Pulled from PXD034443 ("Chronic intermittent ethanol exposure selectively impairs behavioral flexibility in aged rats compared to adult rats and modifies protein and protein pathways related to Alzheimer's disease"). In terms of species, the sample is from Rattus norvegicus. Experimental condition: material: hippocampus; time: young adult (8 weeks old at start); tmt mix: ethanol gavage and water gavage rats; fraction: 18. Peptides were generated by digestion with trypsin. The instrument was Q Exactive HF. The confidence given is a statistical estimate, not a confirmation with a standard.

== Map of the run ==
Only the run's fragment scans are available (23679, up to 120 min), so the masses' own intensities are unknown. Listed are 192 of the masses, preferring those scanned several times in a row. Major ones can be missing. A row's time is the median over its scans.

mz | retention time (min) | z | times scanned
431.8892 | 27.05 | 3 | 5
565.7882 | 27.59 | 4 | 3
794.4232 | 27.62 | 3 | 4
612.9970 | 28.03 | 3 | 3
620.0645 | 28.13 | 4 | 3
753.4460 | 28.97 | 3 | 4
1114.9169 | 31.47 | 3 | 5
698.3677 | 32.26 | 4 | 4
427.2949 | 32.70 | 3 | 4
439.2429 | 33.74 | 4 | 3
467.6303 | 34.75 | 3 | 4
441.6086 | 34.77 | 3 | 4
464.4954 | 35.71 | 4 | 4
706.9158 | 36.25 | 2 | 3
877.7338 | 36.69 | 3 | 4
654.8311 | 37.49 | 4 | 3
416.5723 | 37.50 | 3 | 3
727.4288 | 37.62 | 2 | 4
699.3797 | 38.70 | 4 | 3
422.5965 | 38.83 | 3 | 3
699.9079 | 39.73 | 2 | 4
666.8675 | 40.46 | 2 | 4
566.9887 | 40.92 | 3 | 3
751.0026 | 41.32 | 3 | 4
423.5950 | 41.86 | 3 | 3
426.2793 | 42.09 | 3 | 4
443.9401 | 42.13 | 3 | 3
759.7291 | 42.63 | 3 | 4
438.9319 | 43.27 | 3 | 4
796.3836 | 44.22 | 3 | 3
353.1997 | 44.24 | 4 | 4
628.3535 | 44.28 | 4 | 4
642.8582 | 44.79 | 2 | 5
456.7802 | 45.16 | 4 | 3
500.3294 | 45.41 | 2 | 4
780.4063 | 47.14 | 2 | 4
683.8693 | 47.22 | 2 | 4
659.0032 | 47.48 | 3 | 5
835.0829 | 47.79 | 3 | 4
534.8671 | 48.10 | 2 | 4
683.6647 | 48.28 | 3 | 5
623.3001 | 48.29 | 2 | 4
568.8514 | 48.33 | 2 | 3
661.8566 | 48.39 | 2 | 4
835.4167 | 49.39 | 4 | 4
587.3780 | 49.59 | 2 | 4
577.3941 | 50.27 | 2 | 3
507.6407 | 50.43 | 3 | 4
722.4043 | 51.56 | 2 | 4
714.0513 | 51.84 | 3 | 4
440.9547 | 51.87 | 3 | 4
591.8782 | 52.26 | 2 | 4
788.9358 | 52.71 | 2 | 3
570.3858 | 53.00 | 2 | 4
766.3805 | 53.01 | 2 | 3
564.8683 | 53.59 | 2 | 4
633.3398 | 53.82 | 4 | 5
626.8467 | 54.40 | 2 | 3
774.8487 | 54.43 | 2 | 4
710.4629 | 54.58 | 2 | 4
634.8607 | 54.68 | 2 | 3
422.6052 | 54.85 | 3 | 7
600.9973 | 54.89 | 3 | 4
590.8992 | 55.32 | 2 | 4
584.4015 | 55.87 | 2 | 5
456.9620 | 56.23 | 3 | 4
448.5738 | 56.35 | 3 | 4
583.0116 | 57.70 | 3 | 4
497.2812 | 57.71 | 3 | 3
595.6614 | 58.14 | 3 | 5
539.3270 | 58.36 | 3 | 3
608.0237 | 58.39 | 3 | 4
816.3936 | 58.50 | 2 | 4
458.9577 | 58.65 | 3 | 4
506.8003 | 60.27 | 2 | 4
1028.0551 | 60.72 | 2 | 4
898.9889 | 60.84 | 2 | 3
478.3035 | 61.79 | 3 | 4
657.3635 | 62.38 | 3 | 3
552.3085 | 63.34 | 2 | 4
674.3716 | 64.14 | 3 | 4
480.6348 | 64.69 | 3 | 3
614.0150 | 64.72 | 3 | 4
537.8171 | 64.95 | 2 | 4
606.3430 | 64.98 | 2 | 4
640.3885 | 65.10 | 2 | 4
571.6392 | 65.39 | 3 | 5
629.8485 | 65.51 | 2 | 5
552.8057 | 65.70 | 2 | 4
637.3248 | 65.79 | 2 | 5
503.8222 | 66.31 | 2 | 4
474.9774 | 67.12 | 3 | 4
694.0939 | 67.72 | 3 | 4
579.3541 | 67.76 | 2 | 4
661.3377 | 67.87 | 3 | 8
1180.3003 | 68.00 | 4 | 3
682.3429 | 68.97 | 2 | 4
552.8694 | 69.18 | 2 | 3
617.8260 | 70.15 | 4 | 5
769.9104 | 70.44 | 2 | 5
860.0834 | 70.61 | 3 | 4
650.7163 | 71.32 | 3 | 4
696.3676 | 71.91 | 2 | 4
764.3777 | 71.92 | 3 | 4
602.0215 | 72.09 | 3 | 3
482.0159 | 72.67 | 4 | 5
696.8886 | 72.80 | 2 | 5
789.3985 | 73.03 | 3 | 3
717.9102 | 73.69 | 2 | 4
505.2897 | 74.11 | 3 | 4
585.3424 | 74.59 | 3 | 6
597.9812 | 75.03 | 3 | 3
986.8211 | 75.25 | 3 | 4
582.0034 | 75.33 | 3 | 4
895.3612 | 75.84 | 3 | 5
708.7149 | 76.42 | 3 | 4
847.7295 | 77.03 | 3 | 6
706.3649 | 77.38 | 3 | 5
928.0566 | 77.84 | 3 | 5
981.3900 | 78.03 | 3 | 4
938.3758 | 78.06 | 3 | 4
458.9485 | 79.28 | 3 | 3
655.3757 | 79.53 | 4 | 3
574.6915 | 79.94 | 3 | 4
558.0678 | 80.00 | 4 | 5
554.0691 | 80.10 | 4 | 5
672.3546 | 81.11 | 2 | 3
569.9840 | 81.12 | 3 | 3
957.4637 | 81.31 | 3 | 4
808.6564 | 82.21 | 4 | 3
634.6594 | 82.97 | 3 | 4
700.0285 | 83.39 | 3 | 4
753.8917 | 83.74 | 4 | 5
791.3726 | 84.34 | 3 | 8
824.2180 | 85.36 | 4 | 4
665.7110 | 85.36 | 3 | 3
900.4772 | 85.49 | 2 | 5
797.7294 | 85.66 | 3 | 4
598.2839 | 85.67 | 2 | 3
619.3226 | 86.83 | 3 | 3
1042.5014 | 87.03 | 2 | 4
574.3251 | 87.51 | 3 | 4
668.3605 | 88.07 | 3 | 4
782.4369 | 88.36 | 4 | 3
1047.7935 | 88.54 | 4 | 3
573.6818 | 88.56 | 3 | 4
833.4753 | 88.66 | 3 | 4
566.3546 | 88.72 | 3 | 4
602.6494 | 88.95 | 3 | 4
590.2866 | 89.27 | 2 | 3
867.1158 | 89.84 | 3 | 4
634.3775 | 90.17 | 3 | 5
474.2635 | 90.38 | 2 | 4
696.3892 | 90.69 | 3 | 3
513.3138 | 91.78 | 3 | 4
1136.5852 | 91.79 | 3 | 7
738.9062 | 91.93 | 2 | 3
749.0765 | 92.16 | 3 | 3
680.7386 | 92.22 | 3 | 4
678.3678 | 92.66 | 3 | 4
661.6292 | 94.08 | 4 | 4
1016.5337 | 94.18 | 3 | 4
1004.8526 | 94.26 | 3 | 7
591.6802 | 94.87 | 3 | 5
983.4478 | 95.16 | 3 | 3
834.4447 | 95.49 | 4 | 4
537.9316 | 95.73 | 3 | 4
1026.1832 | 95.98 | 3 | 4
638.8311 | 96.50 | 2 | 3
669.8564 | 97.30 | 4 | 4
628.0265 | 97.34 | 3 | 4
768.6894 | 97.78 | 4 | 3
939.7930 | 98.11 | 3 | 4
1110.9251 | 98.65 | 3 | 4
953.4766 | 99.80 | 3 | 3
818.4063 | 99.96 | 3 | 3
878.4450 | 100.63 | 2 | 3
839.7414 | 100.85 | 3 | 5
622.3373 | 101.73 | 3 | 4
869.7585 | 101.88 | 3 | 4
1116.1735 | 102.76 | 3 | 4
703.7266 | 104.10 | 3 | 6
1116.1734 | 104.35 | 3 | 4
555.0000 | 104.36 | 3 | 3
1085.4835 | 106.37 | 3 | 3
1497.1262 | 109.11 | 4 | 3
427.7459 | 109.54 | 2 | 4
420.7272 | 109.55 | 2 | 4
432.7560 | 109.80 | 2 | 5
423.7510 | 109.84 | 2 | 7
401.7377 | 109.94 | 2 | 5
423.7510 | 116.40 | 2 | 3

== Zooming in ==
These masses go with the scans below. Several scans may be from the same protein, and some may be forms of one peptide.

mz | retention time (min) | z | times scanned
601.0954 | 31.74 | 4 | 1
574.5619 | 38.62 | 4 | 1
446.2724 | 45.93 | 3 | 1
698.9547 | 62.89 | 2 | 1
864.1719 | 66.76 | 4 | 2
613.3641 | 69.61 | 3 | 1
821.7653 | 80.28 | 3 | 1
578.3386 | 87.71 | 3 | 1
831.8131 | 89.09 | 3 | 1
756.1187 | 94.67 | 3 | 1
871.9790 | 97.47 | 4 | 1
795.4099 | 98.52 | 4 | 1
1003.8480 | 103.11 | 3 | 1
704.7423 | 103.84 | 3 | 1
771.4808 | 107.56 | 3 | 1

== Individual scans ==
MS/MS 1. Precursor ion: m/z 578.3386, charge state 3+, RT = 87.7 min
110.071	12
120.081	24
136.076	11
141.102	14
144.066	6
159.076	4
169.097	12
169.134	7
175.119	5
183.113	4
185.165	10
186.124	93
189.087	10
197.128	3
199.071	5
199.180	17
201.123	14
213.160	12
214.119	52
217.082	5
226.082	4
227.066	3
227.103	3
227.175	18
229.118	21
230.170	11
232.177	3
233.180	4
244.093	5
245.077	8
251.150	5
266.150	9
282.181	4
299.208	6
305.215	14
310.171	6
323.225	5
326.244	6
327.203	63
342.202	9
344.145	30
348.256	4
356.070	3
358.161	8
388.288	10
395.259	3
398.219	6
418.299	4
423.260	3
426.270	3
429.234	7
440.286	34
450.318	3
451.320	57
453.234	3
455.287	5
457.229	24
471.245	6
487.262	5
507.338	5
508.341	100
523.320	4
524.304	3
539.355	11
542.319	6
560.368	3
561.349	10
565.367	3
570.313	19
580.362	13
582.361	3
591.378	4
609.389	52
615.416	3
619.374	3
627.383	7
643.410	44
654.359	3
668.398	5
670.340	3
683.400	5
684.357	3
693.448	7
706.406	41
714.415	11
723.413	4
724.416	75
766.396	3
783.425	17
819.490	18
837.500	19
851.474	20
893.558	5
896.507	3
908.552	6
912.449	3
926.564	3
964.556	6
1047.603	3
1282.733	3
Possible identities:
1. NVLIVEDIIDTGK(tmtpro) - firm, 99%
Protein: Hypoxanthine-guanine phosphoribosyltransferase (Hprt1, P27605)
Fragment matches:
- 159.08: int(TG)
- 185.17: int(VL-CO)
- 186.12: a_2
- 189.09: int(DT-CO)
- 199.07: int(DT-H2O)
- 199.18: int(LI-CO)
- 201.12: int(VE-CO)
- 213.16: int(VL)
- 214.12: b_2
- 217.08: int(DT)
- 227.07: int(ED-H2O)
- 227.18: int(LI)
- 229.12: int(VE)
- 245.08: int(ED)
- 299.21: a_3
- 305.22: tag ion
- 326.24: int(VLI)
- 327.20: b_3
- 342.20: int(IVE)
- 344.15: int(VED)
- 358.16: int(EDI)
- 423.26: b_4-NH3
- 440.29: b_4
- 451.32: y_1
- 455.29: int(LIVE)
- 457.23: int(IVED)
- 471.25: int(EDII)
- 508.34: y_2
- 524.30: y_7-H2O++
- 539.36: b_5
- 591.38: y_3-H2O
- 609.39: y_3
- 668.40: b_6
- 706.41: y_4-H2O
- 724.42: y_4
- 766.40: b_7-NH3
- 783.43: b_7
- 819.49: y_5-H2O
- 837.50: y_5
- 896.51: b_8
- 1047.60: y_7-H2O

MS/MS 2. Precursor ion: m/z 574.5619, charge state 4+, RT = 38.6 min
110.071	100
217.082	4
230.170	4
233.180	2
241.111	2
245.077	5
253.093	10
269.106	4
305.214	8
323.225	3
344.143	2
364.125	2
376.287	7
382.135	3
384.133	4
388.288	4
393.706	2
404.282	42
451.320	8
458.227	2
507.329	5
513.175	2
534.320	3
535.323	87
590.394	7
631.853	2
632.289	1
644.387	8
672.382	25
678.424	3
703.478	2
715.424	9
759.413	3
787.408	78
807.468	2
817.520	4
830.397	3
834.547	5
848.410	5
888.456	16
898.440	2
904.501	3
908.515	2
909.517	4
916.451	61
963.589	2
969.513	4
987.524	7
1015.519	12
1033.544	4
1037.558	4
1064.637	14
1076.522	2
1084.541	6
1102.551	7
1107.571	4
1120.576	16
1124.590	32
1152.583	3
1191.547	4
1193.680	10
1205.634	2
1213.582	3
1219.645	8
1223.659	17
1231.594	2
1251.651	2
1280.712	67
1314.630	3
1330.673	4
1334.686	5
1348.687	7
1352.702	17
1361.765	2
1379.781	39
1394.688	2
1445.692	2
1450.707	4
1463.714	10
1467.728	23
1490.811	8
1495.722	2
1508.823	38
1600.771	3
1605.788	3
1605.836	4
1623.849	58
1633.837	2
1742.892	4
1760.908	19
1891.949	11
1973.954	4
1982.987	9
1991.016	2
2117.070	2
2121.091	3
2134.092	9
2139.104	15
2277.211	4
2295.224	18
Possible identities:
1. (tmtpro)-VMHDEVSETENIRK(tmtpro) - firm, 99%
Protein: Ras-specific guanine nucleotide-releasing factor 1 (Rasgrf1, P28818)
Fragment matches:
- 110.07: Imm-H
- 217.08: int(SE)
- 241.11: int(MH-CO)
- 245.08: int(DE)
- 253.09: int(HD)
- 269.11: int(MH)
- 305.21: tag ion
- 344.14: int(DEV)
- 364.13: int(HDE-H2O)
- 376.29: a_1
- 382.14: int(HDE)
- 384.13: int(MHD)
- 404.28: b_1
- 451.32: y_1
- 458.23: int(TENI)
- 507.33: a_2
- 513.18: int(MHDE)
- 535.32: b_2
- 590.39: y_2-NH3
- 631.85: y_8-H2O++
- 644.39: a_3
- 672.38: b_3
- 703.48: y_3-NH3
- 759.41: a_4
- 787.41: b_4
- 817.52: y_4-NH3
- 834.55: y_4
- 888.46: a_5
- 898.44: b_5-H2O
- 916.45: b_5
- 963.59: y_5
- 987.52: a_6
- 1015.52: b_6
- 1064.64: y_6
- 1084.54: b_7-H2O
- 1102.55: b_7
- 1193.68: y_7
- 1213.58: b_8-H2O
- 1231.59: b_8
- 1280.71: y_8
- 1314.63: b_9-H2O
- 1361.77: y_9-H2O
- 1379.78: y_9
- 1490.81: y_10-H2O
- 1508.82: y_10
- 1605.84: y_11-H2O
- 1623.85: y_11
- 1742.89: y_12-H2O
- 1760.91: y_12
- 1891.95: y_13
- 2295.22: parent

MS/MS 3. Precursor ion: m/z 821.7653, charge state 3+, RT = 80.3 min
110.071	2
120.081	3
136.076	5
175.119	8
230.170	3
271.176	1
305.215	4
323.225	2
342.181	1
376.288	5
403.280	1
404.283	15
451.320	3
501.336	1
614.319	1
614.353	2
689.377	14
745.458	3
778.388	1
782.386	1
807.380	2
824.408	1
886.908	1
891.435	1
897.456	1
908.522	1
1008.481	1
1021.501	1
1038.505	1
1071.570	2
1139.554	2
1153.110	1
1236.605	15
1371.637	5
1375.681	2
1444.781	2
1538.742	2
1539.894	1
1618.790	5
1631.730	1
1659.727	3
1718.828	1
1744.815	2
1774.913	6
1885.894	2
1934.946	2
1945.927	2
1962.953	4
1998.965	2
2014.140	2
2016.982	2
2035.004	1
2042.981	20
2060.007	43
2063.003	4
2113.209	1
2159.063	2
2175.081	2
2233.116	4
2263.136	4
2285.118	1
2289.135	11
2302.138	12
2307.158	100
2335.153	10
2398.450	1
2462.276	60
Possible identities:
1. (tmtpro)-VPPFYYRPTFSDC(cam)QLLR - firm, 99%
Protein: ArfGAP with dual PH domains 1 (Adap1, A0A8I5ZRW6)
Fragment matches:
- 120.08: Imm-F
- 136.08: Imm-Y
- 175.12: y_1
- 271.18: y_2-NH3
- 305.22: tag ion
- 342.18: int(PPF)
- 376.29: a_1
- 404.28: b_1
- 501.34: b_2
- 689.38: y_5
- 745.46: b_4
- 778.39: y_12++
- 824.41: int(PPFYYR)
- 891.44: y_7
- 908.52: b_5
- 1021.50: y_16-H2O++
- 1038.51: y_8
- 1139.55: y_9
- 1236.61: y_10
- 1375.68: y_11-NH3
- 1538.74: y_12-NH3
- 1718.83: y_13
- 1774.91: b_12
- 1934.95: b_13
- 1945.93: y_15-NH3
- 1962.95: y_15
- 2035.00: a_14
- 2042.98: y_16-NH3
- 2060.01: y_16
- 2063.00: b_14
- 2159.06: b_15-NH3

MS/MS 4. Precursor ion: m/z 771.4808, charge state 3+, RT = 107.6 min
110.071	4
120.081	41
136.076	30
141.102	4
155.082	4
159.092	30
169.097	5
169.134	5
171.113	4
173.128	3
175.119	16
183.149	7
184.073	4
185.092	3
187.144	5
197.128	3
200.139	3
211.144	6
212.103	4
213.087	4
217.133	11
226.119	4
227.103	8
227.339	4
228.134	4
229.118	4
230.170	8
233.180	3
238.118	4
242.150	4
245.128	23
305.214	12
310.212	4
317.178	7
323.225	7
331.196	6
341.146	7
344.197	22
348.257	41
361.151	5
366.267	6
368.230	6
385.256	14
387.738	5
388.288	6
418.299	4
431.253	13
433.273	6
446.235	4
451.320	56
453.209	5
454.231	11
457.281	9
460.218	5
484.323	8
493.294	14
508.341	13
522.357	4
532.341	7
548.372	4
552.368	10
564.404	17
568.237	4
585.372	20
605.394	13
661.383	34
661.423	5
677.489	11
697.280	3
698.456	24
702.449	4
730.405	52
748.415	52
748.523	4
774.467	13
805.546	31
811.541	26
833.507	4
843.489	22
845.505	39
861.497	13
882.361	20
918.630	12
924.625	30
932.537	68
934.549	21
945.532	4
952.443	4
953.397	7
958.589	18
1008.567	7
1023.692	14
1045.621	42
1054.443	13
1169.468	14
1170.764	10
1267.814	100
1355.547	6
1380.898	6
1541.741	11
Possible identities:
1. (tmtpro)-STPASLALPFVLILTVPLR - firm, 99%
Protein: Band 3 anion transport protein (Slc4a1, P23562)
Fragment matches:
- 120.08: Imm-F
- 141.10: int(PA-CO)
- 169.10: int(PA)
- 169.13: int(VP-CO)
- 175.12: y_1
- 183.15: int(LP-CO)
- 197.13: int(VP)
- 211.14: int(LP)
- 217.13: int(PF-CO)
- 245.13: int(PF)
- 305.21: tag ion
- 310.21: int(VPL)
- 344.20: int(PFV)
- 368.23: y_3-NH3
- 385.26: y_3
- 457.28: int(LPFV)
- 484.32: y_4
- 493.29: b_2
- 585.37: y_5
- 661.38: b_4
- 698.46: y_6
- 730.41: b_5-H2O
- 748.42: b_5
- 811.54: y_7
- 833.51: a_6
- 843.49: b_6-H2O
- 861.50: b_6
- 924.63: y_8
- 932.54: b_7
- 1023.69: y_9
- 1045.62: b_8
- 1170.76: y_10
- 1267.81: y_11
- 1380.90: y_12

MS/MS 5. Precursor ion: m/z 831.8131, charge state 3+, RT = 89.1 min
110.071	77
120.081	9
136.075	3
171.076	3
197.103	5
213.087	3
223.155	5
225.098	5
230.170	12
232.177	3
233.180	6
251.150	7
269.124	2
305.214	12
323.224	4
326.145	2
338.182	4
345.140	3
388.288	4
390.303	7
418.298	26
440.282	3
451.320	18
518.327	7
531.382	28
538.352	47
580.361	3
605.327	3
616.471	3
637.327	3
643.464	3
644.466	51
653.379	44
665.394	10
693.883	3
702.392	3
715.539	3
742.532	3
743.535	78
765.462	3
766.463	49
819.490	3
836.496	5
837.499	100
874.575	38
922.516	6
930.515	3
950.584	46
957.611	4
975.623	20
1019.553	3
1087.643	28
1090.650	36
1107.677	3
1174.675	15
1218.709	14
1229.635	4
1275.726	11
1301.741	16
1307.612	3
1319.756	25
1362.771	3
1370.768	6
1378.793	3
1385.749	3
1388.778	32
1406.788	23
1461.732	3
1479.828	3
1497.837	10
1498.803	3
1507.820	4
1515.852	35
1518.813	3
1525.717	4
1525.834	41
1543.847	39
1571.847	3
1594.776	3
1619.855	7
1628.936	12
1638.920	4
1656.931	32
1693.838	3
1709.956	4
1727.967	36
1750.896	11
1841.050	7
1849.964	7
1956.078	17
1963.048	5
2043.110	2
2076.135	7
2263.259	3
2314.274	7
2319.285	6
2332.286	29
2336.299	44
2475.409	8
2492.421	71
Possible identities:
1. (tmtpro)-LLLVMTDQTSHLALDSK(tmtpro) - firm, 99%
Protein: Integrin beta (Itgb8, A0ABK0L719)
Fragment matches:
- 110.07: Imm-H
- 197.10: int(SH-CO)
- 223.16: int(HL-CO)
- 225.10: int(SH)
- 251.15: int(HL)
- 305.21: tag ion
- 326.15: int(TSH)
- 338.18: int(SHL)
- 345.14: int(TDQ)
- 390.30: a_1
- 418.30: b_1
- 451.32: y_1
- 531.38: b_2
- 538.35: y_2
- 616.47: a_3
- 644.47: b_3
- 653.38: y_3
- 693.88: y_10-NH3++
- 702.39: y_10++
- 715.54: a_4
- 743.54: b_4
- 766.46: y_4
- 819.49: y_5-H2O
- 837.50: y_5
- 874.58: b_5
- 950.58: y_6
- 957.61: b_6-H2O
- 975.62: b_6
- 1087.64: y_7
- 1090.65: b_7
- 1174.68: y_8
- 1218.71: b_8
- 1275.73: y_9
- 1301.74: b_9-H2O
- 1319.76: b_9
- 1378.79: a_10
- 1388.78: b_10-H2O
- 1406.79: b_10
- 1515.85: a_11
- 1518.81: y_11
- 1525.83: b_11-H2O
- 1543.85: b_11
- 1619.86: y_12
- 1628.94: a_12
- 1638.92: b_12-H2O
- 1656.93: b_12
- 1709.96: b_13-H2O
- 1727.97: b_13
- 1750.90: y_13
- 1841.05: b_14
- 1849.96: y_14
- 1956.08: b_15
- 1963.05: y_15
- 2043.11: b_16
- 2076.14: y_16

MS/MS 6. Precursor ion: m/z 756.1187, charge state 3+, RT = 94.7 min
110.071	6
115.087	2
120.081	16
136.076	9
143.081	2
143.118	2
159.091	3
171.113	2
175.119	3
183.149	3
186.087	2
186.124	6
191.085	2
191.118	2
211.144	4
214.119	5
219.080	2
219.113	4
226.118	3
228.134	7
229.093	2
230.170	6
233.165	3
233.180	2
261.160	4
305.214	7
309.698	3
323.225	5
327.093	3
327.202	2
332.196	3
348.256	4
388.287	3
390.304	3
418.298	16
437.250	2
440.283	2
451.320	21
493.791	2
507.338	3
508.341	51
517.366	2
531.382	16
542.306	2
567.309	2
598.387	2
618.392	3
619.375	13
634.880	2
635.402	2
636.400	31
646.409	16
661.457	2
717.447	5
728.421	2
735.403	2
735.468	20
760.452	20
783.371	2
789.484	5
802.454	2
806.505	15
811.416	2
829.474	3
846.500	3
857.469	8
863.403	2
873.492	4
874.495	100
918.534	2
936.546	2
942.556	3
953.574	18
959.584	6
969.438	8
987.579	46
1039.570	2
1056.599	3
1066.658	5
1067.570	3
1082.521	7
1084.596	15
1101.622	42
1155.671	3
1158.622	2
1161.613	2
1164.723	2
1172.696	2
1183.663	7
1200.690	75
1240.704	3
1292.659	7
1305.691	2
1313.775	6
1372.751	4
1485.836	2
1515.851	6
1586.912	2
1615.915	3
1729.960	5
Possible identities:
1. (tmtpro)-LIDNNINVIFAVQGK(tmtpro) - firm, 99%
Protein: Integrin beta (Itgb8, A0ABK0L719)
Fragment matches:
- 120.08: Imm-F
- 143.12: int(AV-CO)
- 171.11: int(AV)
- 186.09: int(QG)
- 186.12: int(NV-CO)
- 191.12: int(FA-CO)
- 214.12: int(NV)
- 219.11: int(FA)
- 228.13: int(NI)
- 229.09: int(NN)
- 233.17: int(IF-CO)
- 261.16: int(IF)
- 305.21: tag ion
- 327.20: int(INV)
- 332.20: int(IFA)
- 390.30: a_1
- 418.30: b_1
- 440.28: int(INVI)
- 451.32: y_1
- 508.34: y_2
- 531.38: b_2
- 618.39: y_3-H2O
- 619.38: y_3-NH3
- 636.40: y_3
- 646.41: b_3
- 735.47: y_4
- 760.45: b_4
- 789.48: y_5-NH3
- 802.45: y_12-NH3++
- 806.51: y_5
- 846.50: a_5
- 857.47: b_5-NH3
- 874.50: b_5
- 936.55: y_6-NH3
- 953.57: y_6
- 959.58: a_6
- 987.58: b_6
- 1066.66: y_7
- 1084.60: b_7-NH3
- 1101.62: b_7
- 1172.70: a_8
- 1183.66: b_8-NH3
- 1200.69: b_8
- 1313.78: b_9

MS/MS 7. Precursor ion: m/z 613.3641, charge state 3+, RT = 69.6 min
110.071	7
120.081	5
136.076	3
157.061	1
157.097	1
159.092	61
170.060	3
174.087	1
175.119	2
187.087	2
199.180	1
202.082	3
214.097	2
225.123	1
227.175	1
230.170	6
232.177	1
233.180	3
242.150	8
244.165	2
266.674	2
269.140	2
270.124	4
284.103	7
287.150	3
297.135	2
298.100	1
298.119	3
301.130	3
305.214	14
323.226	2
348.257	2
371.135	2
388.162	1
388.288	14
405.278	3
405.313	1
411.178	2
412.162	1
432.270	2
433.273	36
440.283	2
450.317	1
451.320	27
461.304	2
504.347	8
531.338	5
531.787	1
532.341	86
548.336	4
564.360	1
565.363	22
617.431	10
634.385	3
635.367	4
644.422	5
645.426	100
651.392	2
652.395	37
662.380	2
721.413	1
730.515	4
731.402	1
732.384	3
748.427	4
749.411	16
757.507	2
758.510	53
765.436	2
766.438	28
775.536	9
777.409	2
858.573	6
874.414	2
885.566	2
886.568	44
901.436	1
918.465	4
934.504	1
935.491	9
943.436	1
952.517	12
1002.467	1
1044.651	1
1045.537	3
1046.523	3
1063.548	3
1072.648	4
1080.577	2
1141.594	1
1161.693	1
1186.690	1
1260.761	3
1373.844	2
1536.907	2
Possible identities:
1. (tmtpro)-QVILQWNSNK(tmtpro) - firm, 99%
Protein: Integrin beta (Itgb8, A0ABK0L719)
Fragment matches:
- 159.09: Imm-W
- 174.09: int(NS-CO)
- 199.18: int(IL-CO)
- 202.08: int(NS)
- 227.18: int(IL)
- 242.15: int(LQ)
- 301.13: int(WN)
- 305.21: tag ion
- 388.16: int(WNS)
- 405.28: a_1
- 433.27: b_1
- 451.32: y_1
- 504.35: a_2
- 531.79: y_6-H2O++
- 532.34: b_2
- 548.34: y_2-NH3
- 565.36: y_2
- 617.43: a_3
- 634.39: y_3-H2O
- 635.37: y_3-NH3
- 645.43: b_3
- 652.40: y_3
- 730.52: a_4
- 748.43: y_4-H2O
- 749.41: y_4-NH3
- 758.51: b_4
- 766.44: y_4
- 858.57: a_5
- 886.57: b_5
- 934.50: y_5-H2O
- 935.49: y_5-NH3
- 952.52: y_5
- 1044.65: a_6
- 1063.55: y_6-NH3
- 1072.65: b_6
- 1080.58: y_6
- 1186.69: b_7

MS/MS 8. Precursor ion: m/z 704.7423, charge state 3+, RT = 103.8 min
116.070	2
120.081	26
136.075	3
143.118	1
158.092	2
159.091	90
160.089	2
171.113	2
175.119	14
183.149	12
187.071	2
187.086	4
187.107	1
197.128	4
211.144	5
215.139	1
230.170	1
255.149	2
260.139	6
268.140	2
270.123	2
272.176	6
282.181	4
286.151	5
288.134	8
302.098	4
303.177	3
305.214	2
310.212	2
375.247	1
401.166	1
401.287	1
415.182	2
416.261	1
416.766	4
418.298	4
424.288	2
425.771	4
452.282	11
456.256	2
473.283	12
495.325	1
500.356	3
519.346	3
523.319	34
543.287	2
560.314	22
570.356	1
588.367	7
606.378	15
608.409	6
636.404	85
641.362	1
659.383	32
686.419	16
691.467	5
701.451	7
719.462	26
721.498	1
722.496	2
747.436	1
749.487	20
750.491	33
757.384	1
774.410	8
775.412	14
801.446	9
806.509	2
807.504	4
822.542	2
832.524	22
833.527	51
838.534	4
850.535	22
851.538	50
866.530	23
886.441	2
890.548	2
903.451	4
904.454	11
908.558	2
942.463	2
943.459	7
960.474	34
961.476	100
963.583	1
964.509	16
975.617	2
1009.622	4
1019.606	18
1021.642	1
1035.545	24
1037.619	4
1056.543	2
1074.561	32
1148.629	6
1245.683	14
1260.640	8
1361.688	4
Possible identities:
1. (tmtpro)-LTSLFPIAYDGEVLLR as its M+1 isotope - firm, 99%
Protein: RCR-type E3 ubiquitin transferase (Mycbp2, A0A8I6A2N3)
Fragment matches:
- 120.08: Imm-F
- 136.08: Imm-Y
- 158.09: y_1-NH3
- 175.12: y_1
- 305.21: tag ion
- 401.29: y_3
- 418.30: b_1
- 500.36: y_4
- 519.35: b_2
- 588.37: b_3-H2O
- 606.38: b_3
- 686.42: y_6
- 691.47: a_4
- 701.45: b_4-H2O
- 719.46: b_4
- 801.45: y_7
- 838.53: a_5
- 866.53: b_5
- 963.58: b_6
- 964.51: y_8
- 1035.55: y_9
- 1148.63: y_10
- 1245.68: y_11

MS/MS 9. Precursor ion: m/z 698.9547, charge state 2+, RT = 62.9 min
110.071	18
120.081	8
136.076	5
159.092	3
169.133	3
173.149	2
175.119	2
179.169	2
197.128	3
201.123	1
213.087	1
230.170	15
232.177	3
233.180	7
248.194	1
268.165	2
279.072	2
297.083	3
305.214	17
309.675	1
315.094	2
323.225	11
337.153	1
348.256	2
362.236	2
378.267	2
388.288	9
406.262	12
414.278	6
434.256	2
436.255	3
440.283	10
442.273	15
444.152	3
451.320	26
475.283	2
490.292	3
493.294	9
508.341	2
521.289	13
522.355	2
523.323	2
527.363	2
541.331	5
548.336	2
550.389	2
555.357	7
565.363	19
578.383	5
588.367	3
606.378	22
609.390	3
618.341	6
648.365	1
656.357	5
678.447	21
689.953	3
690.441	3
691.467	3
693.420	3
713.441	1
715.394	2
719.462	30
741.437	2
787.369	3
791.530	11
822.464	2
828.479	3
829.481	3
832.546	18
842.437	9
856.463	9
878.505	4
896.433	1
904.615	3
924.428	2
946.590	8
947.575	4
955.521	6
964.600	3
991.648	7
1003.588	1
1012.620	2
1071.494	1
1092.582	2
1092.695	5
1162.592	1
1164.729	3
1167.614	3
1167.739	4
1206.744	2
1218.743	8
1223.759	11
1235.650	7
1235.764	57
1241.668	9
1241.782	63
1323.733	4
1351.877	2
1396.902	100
Possible identities:
1. (tmtpro)-TSLILNK(tmtpro) - firm, 99%
Protein: RCR-type E3 ubiquitin transferase (Mycbp2, A0A8I6A2N3)
Fragment matches:
- 305.21: tag ion
- 378.27: a_1
- 406.26: b_1
- 451.32: y_1
- 475.28: b_2-H2O
- 493.29: b_2
- 548.34: y_2-NH3
- 565.36: y_2
- 578.38: a_3
- 588.37: b_3-H2O
- 606.38: b_3
- 678.45: y_3
- 689.95: parent-H2O++
- 690.44: parent-NH3++
- 691.47: a_4
- 719.46: b_4
- 791.53: y_4
- 832.55: b_5
- 904.62: y_5
- 946.59: b_6
- 991.65: y_6
- 1396.90: parent

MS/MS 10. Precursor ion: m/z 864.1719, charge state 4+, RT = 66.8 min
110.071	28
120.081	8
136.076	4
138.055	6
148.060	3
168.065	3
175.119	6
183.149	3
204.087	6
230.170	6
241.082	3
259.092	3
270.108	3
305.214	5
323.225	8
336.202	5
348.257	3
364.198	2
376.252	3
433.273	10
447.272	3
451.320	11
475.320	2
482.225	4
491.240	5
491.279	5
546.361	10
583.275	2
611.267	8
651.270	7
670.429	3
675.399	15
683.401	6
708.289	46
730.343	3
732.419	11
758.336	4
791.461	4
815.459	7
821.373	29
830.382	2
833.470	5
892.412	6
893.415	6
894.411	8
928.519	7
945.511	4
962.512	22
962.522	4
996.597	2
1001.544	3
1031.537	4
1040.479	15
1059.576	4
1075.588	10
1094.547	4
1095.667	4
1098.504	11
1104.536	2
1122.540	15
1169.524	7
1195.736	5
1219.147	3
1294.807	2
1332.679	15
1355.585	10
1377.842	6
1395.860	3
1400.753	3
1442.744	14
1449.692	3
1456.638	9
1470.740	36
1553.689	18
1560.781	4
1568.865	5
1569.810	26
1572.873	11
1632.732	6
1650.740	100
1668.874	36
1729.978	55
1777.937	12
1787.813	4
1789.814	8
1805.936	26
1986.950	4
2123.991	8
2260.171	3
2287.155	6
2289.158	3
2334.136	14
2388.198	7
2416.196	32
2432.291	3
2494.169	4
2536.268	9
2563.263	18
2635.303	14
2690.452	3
Possible identities:
1. (tmtpro)-QLEGTEC(cam)PLHVVHPPTGEEFALGC(cam)GVC(cam)R - firm, 99%
Protein: RCR-type E3 ubiquitin transferase (Mycbp2, A0A8I6A2N3)
Fragment matches:
- 110.07: Imm-H
- 120.08: Imm-F
- 175.12: y_1
- 305.21: tag ion
- 336.20: int(HVV)
- 433.27: b_1
- 447.27: int(PLHV)
- 482.23: int(PPTGE)
- 491.24: y_4
- 546.36: b_2
- 611.27: int(PPTGEE)
- 651.27: y_5
- 675.40: b_3
- 683.40: int(PLHVVH)
- 708.29: y_6
- 732.42: b_4
- 815.46: b_5-H2O
- 821.37: y_7
- 833.47: b_5
- 892.41: y_8
- 893.42: y_8 isotope
- 962.51: b_6
- 1094.55: a_7
- 1104.54: b_7-H2O
- 1122.54: b_7
- 1332.68: b_9

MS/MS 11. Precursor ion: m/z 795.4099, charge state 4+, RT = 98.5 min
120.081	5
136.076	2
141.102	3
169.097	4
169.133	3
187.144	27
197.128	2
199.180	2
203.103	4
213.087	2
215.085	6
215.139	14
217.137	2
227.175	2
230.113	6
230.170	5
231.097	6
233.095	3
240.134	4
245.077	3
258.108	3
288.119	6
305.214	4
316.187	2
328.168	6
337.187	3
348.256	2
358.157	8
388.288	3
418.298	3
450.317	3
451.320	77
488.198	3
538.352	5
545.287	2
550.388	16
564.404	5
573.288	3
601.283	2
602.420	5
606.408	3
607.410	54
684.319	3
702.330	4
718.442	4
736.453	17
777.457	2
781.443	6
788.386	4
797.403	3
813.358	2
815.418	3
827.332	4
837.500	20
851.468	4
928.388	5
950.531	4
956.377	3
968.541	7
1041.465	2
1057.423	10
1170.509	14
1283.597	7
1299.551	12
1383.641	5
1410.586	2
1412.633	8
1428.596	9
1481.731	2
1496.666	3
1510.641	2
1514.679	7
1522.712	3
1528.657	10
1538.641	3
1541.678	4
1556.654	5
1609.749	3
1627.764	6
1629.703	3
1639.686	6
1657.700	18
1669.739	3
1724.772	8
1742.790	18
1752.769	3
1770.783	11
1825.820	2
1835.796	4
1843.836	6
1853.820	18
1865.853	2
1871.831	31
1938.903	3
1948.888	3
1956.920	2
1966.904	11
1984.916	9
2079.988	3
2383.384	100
Possible identities:
1. TLTQEEITENHSMLDELLLMTEGVK(tmtpro) - firm, 99%
Protein: Ras-specific guanine nucleotide-releasing factor 1 (Rasgrf1, P28818)
Fragment matches:
- 187.14: a_2
- 197.13: b_2-H2O
- 199.18: int(LL-CO)
- 203.10: int(TE-CO)
- 213.09: int(TE-H2O)
- 215.09: int(MT-H2O)
- 215.14: b_2
- 227.18: int(LL)
- 230.11: int(TQ)
- 231.10: int(TE)
- 233.10: int(MT)
- 245.08: int(DE)
- 258.11: int(QE)
- 288.12: int(TEG)
- 305.21: tag ion
- 316.19: b_3
- 451.32: y_1
- 488.20: int(TQEE)
- 550.39: y_2
- 573.29: b_5
- 607.41: y_3
- 684.32: b_6-H2O
- 702.33: b_6
- 718.44: y_4-H2O
- 736.45: y_4
- 797.40: b_7-H2O
- 815.42: b_7
- 837.50: y_5
- 950.53: y_6-H2O
- 968.54: y_6
- 1383.64: b_12
- 1496.67: b_13-H2O
- 1514.68: b_13
- 1609.75: b_14-H2O
- 1627.76: b_14
- 1724.77: b_15-H2O
- 1742.79: b_15
- 1843.84: a_16
- 1853.82: b_16-H2O
- 1871.83: b_16
- 1956.92: a_17
- 1966.90: b_17-H2O
- 1984.92: b_17
- 2079.99: b_18-H2O

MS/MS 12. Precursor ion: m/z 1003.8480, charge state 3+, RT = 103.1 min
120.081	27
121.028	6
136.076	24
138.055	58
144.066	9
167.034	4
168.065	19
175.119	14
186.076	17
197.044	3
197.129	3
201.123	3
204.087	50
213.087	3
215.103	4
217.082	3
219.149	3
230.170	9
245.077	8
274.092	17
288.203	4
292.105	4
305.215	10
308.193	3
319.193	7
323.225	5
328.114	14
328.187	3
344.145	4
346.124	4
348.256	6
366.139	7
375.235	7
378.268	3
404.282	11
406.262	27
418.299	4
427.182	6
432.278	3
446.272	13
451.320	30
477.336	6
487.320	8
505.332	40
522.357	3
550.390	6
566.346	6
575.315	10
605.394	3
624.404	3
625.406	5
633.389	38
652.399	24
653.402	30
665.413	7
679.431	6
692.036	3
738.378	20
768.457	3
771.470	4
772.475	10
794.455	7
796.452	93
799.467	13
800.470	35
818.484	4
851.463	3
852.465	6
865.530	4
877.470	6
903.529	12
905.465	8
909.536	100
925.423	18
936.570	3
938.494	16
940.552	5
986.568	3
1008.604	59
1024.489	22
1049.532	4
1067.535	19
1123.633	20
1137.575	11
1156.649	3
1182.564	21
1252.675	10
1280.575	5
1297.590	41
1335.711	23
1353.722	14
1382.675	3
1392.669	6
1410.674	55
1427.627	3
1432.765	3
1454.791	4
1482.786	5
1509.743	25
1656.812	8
Possible identities:
1. (tmtpro)-VTQYLVDETFVLDDESLYEASLR - firm, 99%
Protein: Ras-specific guanine nucleotide-releasing factor 1 (Rasgrf1, P28818)
Fragment matches:
- 120.08: Imm-F
- 136.08: Imm-Y
- 175.12: y_1
- 201.12: int(SL)
- 215.10: int(VD)
- 217.08: int(ES)
- 245.08: int(DE)
- 288.20: y_2
- 305.22: tag ion
- 328.11: int(DET-H2O)
- 328.19: int(LVD)
- 344.15: int(VDE)
- 346.12: int(DET)
- 375.24: y_3
- 404.28: b_1
- 446.27: y_4
- 477.34: a_2
- 487.32: b_2-H2O
- 505.33: b_2
- 575.32: y_5
- 605.39: a_3
- 633.39: b_3
- 738.38: y_6
- 768.46: a_4
- 796.45: b_4
- 851.46: y_7
- 909.54: b_5
- 938.49: y_8
- 1008.60: b_6
- 1049.53: y_9-H2O
- 1067.54: y_9
- 1123.63: b_7
- 1182.56: y_10
- 1252.68: b_8
- 1280.58: y_11-NH3
- 1297.59: y_11
- 1335.71: b_9-H2O
- 1353.72: b_9
- 1392.67: y_12-H2O
- 1410.67: y_12
- 1482.79: b_10-H2O
- 1509.74: y_13
- 1656.81: y_14

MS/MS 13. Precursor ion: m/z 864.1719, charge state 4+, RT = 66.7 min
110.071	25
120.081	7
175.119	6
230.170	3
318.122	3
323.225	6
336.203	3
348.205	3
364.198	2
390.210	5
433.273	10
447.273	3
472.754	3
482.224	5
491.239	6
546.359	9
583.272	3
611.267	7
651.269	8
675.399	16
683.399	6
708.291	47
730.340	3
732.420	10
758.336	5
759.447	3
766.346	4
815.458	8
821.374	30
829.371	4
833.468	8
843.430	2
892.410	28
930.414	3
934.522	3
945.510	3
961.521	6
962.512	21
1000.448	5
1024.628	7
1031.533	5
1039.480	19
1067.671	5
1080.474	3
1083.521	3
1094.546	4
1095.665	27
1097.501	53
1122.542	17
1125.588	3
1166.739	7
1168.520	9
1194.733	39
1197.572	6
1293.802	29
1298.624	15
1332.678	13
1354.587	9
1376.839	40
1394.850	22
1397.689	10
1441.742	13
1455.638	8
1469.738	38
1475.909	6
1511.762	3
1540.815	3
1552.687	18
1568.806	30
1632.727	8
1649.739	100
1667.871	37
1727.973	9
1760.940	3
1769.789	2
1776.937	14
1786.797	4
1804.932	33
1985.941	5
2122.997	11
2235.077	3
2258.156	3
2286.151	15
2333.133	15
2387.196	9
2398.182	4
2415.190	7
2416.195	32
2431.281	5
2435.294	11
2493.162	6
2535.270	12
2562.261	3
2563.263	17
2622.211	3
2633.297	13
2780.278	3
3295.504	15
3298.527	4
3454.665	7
The same precursor as scan 10 and at about the same time. Shared peaks include that scan's b_7, b_9, y_1, y_4, y_5, y_6, y_7 and y_8.
Possible identities:
1. (tmtpro)-QLEGTEC(cam)PLHVVHPPTGEEFALGC(cam)GVC(cam)R - firm, 99%
Protein: RCR-type E3 ubiquitin transferase (Mycbp2, A0A8I6A2N3)
Fragment matches:
- 110.07: Imm-H
- 120.08: Imm-F
- 175.12: y_1
- 318.12: y_2-NH3
- 336.20: int(HVV)
- 348.21: int(PLH)
- 433.27: b_1
- 447.27: int(PLHV)
- 482.22: int(PPTGE)
- 491.24: y_4
- 546.36: b_2
- 611.27: int(PPTGEE)
- 651.27: y_5
- 675.40: b_3
- 683.40: int(PLHVVH)
- 708.29: y_6
- 732.42: b_4
- 815.46: b_5-H2O
- 821.37: y_7
- 833.47: b_5
- 892.41: y_8
- 934.52: a_6
- 962.51: b_6
- 1039.48: y_9
- 1094.55: a_7
- 1122.54: b_7
- 1168.52: y_10
- 1332.68: b_9
- 1354.59: y_12
- 1441.74: a_10
- 1455.64: y_13
- 1469.74: b_10
- 1540.82: a_11
- 1552.69: y_14
- 1568.81: b_11
- 1632.73: y_15-NH3
- 1649.74: y_15
- 1667.87: b_12
- 1776.94: a_13
- 1786.80: y_16
- 1804.93: b_13
- 2235.08: y_20
- 2258.16: a_18
- 2286.15: b_18
- 2387.20: a_19
- 2398.18: b_19-NH3
- 2415.19: b_19
- 2562.26: b_20
- 2633.30: b_21

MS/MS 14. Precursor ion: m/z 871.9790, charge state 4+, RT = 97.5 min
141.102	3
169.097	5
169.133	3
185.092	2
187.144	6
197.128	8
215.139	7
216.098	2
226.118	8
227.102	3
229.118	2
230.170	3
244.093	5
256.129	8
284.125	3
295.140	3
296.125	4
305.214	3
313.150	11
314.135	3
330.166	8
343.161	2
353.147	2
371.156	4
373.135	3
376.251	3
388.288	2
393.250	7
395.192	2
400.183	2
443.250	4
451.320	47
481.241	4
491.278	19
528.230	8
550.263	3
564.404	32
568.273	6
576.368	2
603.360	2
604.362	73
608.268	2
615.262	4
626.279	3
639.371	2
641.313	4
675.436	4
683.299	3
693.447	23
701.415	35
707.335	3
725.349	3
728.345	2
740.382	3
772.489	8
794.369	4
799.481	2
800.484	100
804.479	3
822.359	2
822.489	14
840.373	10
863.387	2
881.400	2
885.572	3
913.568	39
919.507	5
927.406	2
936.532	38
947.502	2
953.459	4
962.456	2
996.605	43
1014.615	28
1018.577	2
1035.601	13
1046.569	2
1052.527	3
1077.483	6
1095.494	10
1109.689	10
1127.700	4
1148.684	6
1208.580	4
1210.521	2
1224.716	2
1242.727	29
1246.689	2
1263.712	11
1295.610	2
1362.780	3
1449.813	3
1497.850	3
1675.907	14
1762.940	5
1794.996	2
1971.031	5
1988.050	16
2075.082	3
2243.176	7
Possible identities:
1. (tmtpro)-ADLPVITIDPASPQSPESVDLVNEELK(tmtpro) - firm, 99%
Protein: Sodium/hydrogen exchanger 1 (Slc9a1, P26431)
Fragment matches:
- 141.10: int(PA-CO)
- 169.10: int(PA)
- 169.13: int(PV-CO)
- 185.09: int(SP)
- 187.14: int(IT-CO)
- 197.13: int(PV)
- 215.14: int(IT)
- 216.10: int(QS)
- 226.12: int(PQ)
- 227.10: int(PE)
- 229.12: int(DL)
- 244.09: int(NE)
- 256.13: int(PAS)
- 284.13: int(DPA)
- 295.14: int(SPQ-H2O)
- 296.13: int(SPE-H2O)
- 305.21: tag ion
- 313.15: int(SPQ)
- 314.14: int(SPE)
- 330.17: int(TID)
- 343.16: int(VNE)
- 371.16: int(DPAS)
- 373.14: int(NEE)
- 376.25: b_1
- 400.18: int(SPQS)
- 443.25: int(ITID)
- 451.32: y_1
- 481.24: int(PASPQ)
- 491.28: b_2
- 528.23: int(PESVD)
- 564.40: y_2
- 568.27: int(PASPQS)
- 576.37: a_3
- 604.36: b_3
- 626.28: int(PQSPES)
- 639.37: int(PVITID)
- 641.31: int(PESVDL)
- 675.44: y_3-H2O
- 693.45: y_3
- 701.42: b_4
- 772.49: a_5
- 800.48: b_5
- 804.48: y_4-H2O
- 822.49: y_4
- 885.57: a_6
- 913.57: b_6
- 919.51: y_5-NH3
- 936.53: y_5
- 996.61: b_7-H2O
- 1014.62: b_7
- 1018.58: y_6-NH3
- 1035.60: y_6
- 1109.69: b_8-H2O
- 1127.70: b_8
- 1148.68: y_7
- 1224.72: b_9-H2O
- 1242.73: b_9
- 1246.69: y_8-NH3
- 1263.71: y_8
- 1362.78: y_9
- 1449.81: y_10
- 1497.85: b_12
- 1675.91: y_12
- 1762.94: y_13
- 1971.03: y_15-NH3
- 1988.05: y_15
- 2075.08: y_16
- 2243.18: y_18

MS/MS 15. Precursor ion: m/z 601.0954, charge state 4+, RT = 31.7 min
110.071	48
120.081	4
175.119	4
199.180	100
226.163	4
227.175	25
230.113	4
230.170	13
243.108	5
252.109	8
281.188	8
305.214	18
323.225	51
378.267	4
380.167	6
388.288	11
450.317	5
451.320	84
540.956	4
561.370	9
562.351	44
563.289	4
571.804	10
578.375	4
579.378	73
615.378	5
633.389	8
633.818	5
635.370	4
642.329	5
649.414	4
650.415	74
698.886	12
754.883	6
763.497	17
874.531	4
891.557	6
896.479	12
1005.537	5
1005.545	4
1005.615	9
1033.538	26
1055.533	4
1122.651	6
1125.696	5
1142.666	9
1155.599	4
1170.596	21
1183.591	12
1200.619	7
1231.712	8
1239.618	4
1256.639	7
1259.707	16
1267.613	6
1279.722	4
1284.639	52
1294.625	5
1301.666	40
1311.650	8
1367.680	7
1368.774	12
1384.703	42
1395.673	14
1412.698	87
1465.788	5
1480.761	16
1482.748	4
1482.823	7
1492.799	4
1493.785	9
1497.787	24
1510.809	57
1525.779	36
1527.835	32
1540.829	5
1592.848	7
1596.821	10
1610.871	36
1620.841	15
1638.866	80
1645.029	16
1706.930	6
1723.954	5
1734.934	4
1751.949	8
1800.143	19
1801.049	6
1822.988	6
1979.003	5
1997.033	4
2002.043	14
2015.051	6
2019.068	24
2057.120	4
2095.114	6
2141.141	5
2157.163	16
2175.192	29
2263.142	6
Possible identities:
1. (tmtpro)-LITQTFNHHNQLAQK(tmtpro) - firm, 99%
Protein: Nuclear migration protein nudC (Nudc, Q63525)
Fragment matches:
- 110.07: Imm-H
- 120.08: Imm-F
- 226.16: y_1++
- 305.21: tag ion
- 380.17: int(HNQ)
- 451.32: y_1
- 561.37: y_2-H2O
- 562.35: y_2-NH3
- 579.38: y_2
- 633.39: y_3-NH3
- 650.42: y_3
- 698.89: b_9++
- 763.50: y_4
- 874.53: y_5-NH3
- 891.56: y_5
- 1122.65: b_7
- 1142.67: y_7
- 1231.71: a_8
- 1259.71: b_8
- 1279.72: y_8
- 1492.80: b_10-H2O
- 1493.79: b_10-NH3
- 1510.81: b_10
- 1540.83: y_10
- 1610.87: a_11
- 1638.87: b_11
- 1723.95: a_12
- 1734.93: b_12-NH3
- 1751.95: b_12
- 1822.99: b_13

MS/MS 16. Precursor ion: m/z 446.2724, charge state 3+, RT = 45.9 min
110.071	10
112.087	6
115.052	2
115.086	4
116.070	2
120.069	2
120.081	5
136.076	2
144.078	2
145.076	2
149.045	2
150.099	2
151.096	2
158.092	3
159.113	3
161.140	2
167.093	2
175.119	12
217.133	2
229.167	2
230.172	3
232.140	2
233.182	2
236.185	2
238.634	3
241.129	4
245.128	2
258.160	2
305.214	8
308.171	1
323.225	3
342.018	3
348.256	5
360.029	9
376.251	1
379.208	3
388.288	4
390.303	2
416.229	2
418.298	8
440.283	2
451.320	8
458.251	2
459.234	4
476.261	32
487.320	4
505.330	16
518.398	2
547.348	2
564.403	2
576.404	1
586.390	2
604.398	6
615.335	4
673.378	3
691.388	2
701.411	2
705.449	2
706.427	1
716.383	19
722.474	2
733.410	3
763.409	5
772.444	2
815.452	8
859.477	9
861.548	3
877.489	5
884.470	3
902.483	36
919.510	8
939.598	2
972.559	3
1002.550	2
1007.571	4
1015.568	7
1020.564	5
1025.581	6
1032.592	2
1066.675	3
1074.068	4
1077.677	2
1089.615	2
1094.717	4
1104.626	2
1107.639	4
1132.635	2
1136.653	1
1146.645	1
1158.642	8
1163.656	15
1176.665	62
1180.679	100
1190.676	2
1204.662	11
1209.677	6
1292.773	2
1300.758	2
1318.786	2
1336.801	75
Possible identities:
1. (tmtpro)-LSVTRPFGR - firm, 99%
Protein: Uncharacterized protein RGD1310509_predicted (Ccp110, A6I8I5)
Fragment matches:
- 112.09: Imm-R-NH3
- 120.08: Imm-F
- 158.09: y_1-NH3
- 175.12: y_1
- 232.14: y_2
- 238.63: y_4++
- 305.21: tag ion
- 308.17: y_5-NH3++
- 379.21: y_3
- 390.30: a_1
- 418.30: b_1
- 458.25: y_4-H2O
- 459.23: y_4-NH3
- 476.26: y_4
- 487.32: b_2-H2O
- 505.33: b_2
- 576.40: a_3
- 586.39: b_3-H2O
- 604.40: b_3
- 615.34: y_5-NH3
- 705.45: b_4
- 716.38: y_6-NH3
- 733.41: y_6
- 815.45: y_7-NH3
- 861.55: b_5
- 902.48: y_8-NH3
- 919.51: y_8
- 1336.80: parent

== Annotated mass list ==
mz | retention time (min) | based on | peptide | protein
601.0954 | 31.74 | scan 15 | (tmtpro)-LITQTFNHHNQLAQK(tmtpro) | Nudc
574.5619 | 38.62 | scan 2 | (tmtpro)-VMHDEVSETENIRK(tmtpro) | Rasgrf1
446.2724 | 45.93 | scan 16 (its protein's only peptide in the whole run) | (tmtpro)-LSVTRPFGR | Ccp110 (rests on one peptide)
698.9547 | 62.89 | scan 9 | (tmtpro)-TSLILNK(tmtpro) | Mycbp2
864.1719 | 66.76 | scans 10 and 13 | (tmtpro)-QLEGTEC(cam)PLHVVHPPTGEEFALGC(cam)GVC(cam)R | Mycbp2
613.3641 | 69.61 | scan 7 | (tmtpro)-QVILQWNSNK(tmtpro) | Itgb8
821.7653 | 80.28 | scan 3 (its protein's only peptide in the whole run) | (tmtpro)-VPPFYYRPTFSDC(cam)QLLR | Adap1 (rests on one peptide)
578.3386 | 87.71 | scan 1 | NVLIVEDIIDTGK(tmtpro) | Hprt1
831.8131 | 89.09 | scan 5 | (tmtpro)-LLLVMTDQTSHLALDSK(tmtpro) | Itgb8
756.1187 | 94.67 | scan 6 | (tmtpro)-LIDNNINVIFAVQGK(tmtpro) | Itgb8
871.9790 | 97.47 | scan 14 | (tmtpro)-ADLPVITIDPASPQSPESVDLVNEELK(tmtpro) | Slc9a1
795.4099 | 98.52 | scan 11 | TLTQEEITENHSMLDELLLMTEGVK(tmtpro) | Rasgrf1
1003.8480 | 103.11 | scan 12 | (tmtpro)-VTQYLVDETFVLDDESLYEASLR | Rasgrf1
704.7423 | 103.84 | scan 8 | (tmtpro)-LTSLFPIAYDGEVLLR as its M+1 isotope | Mycbp2
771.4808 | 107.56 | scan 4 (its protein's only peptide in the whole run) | (tmtpro)-STPASLALPFVLILTVPLR | Slc4a1 (rests on one peptide)

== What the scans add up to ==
- Scans 2, 11 and 12: 3 peptides of Ras-specific guanine nucleotide-releasing factor 1 (Rasgrf1, P28818). These scans cover residues 422-435, 977-1001 and 1215-1237 of its 1244 residues.
- Scans 5, 6 and 7: 3 peptides of Integrin beta (Itgb8, A0ABK0L719). These scans cover residues 279-295, 332-346 and 704-713 of its 825 residues.
- Scans 8, 9, 10 and 13: 3 peptides of RCR-type E3 ubiquitin transferase (Mycbp2, A0A8I6A2N3). These scans cover residues 1715-1730, 2383-2389 and 4833-4860 of its 4865 residues.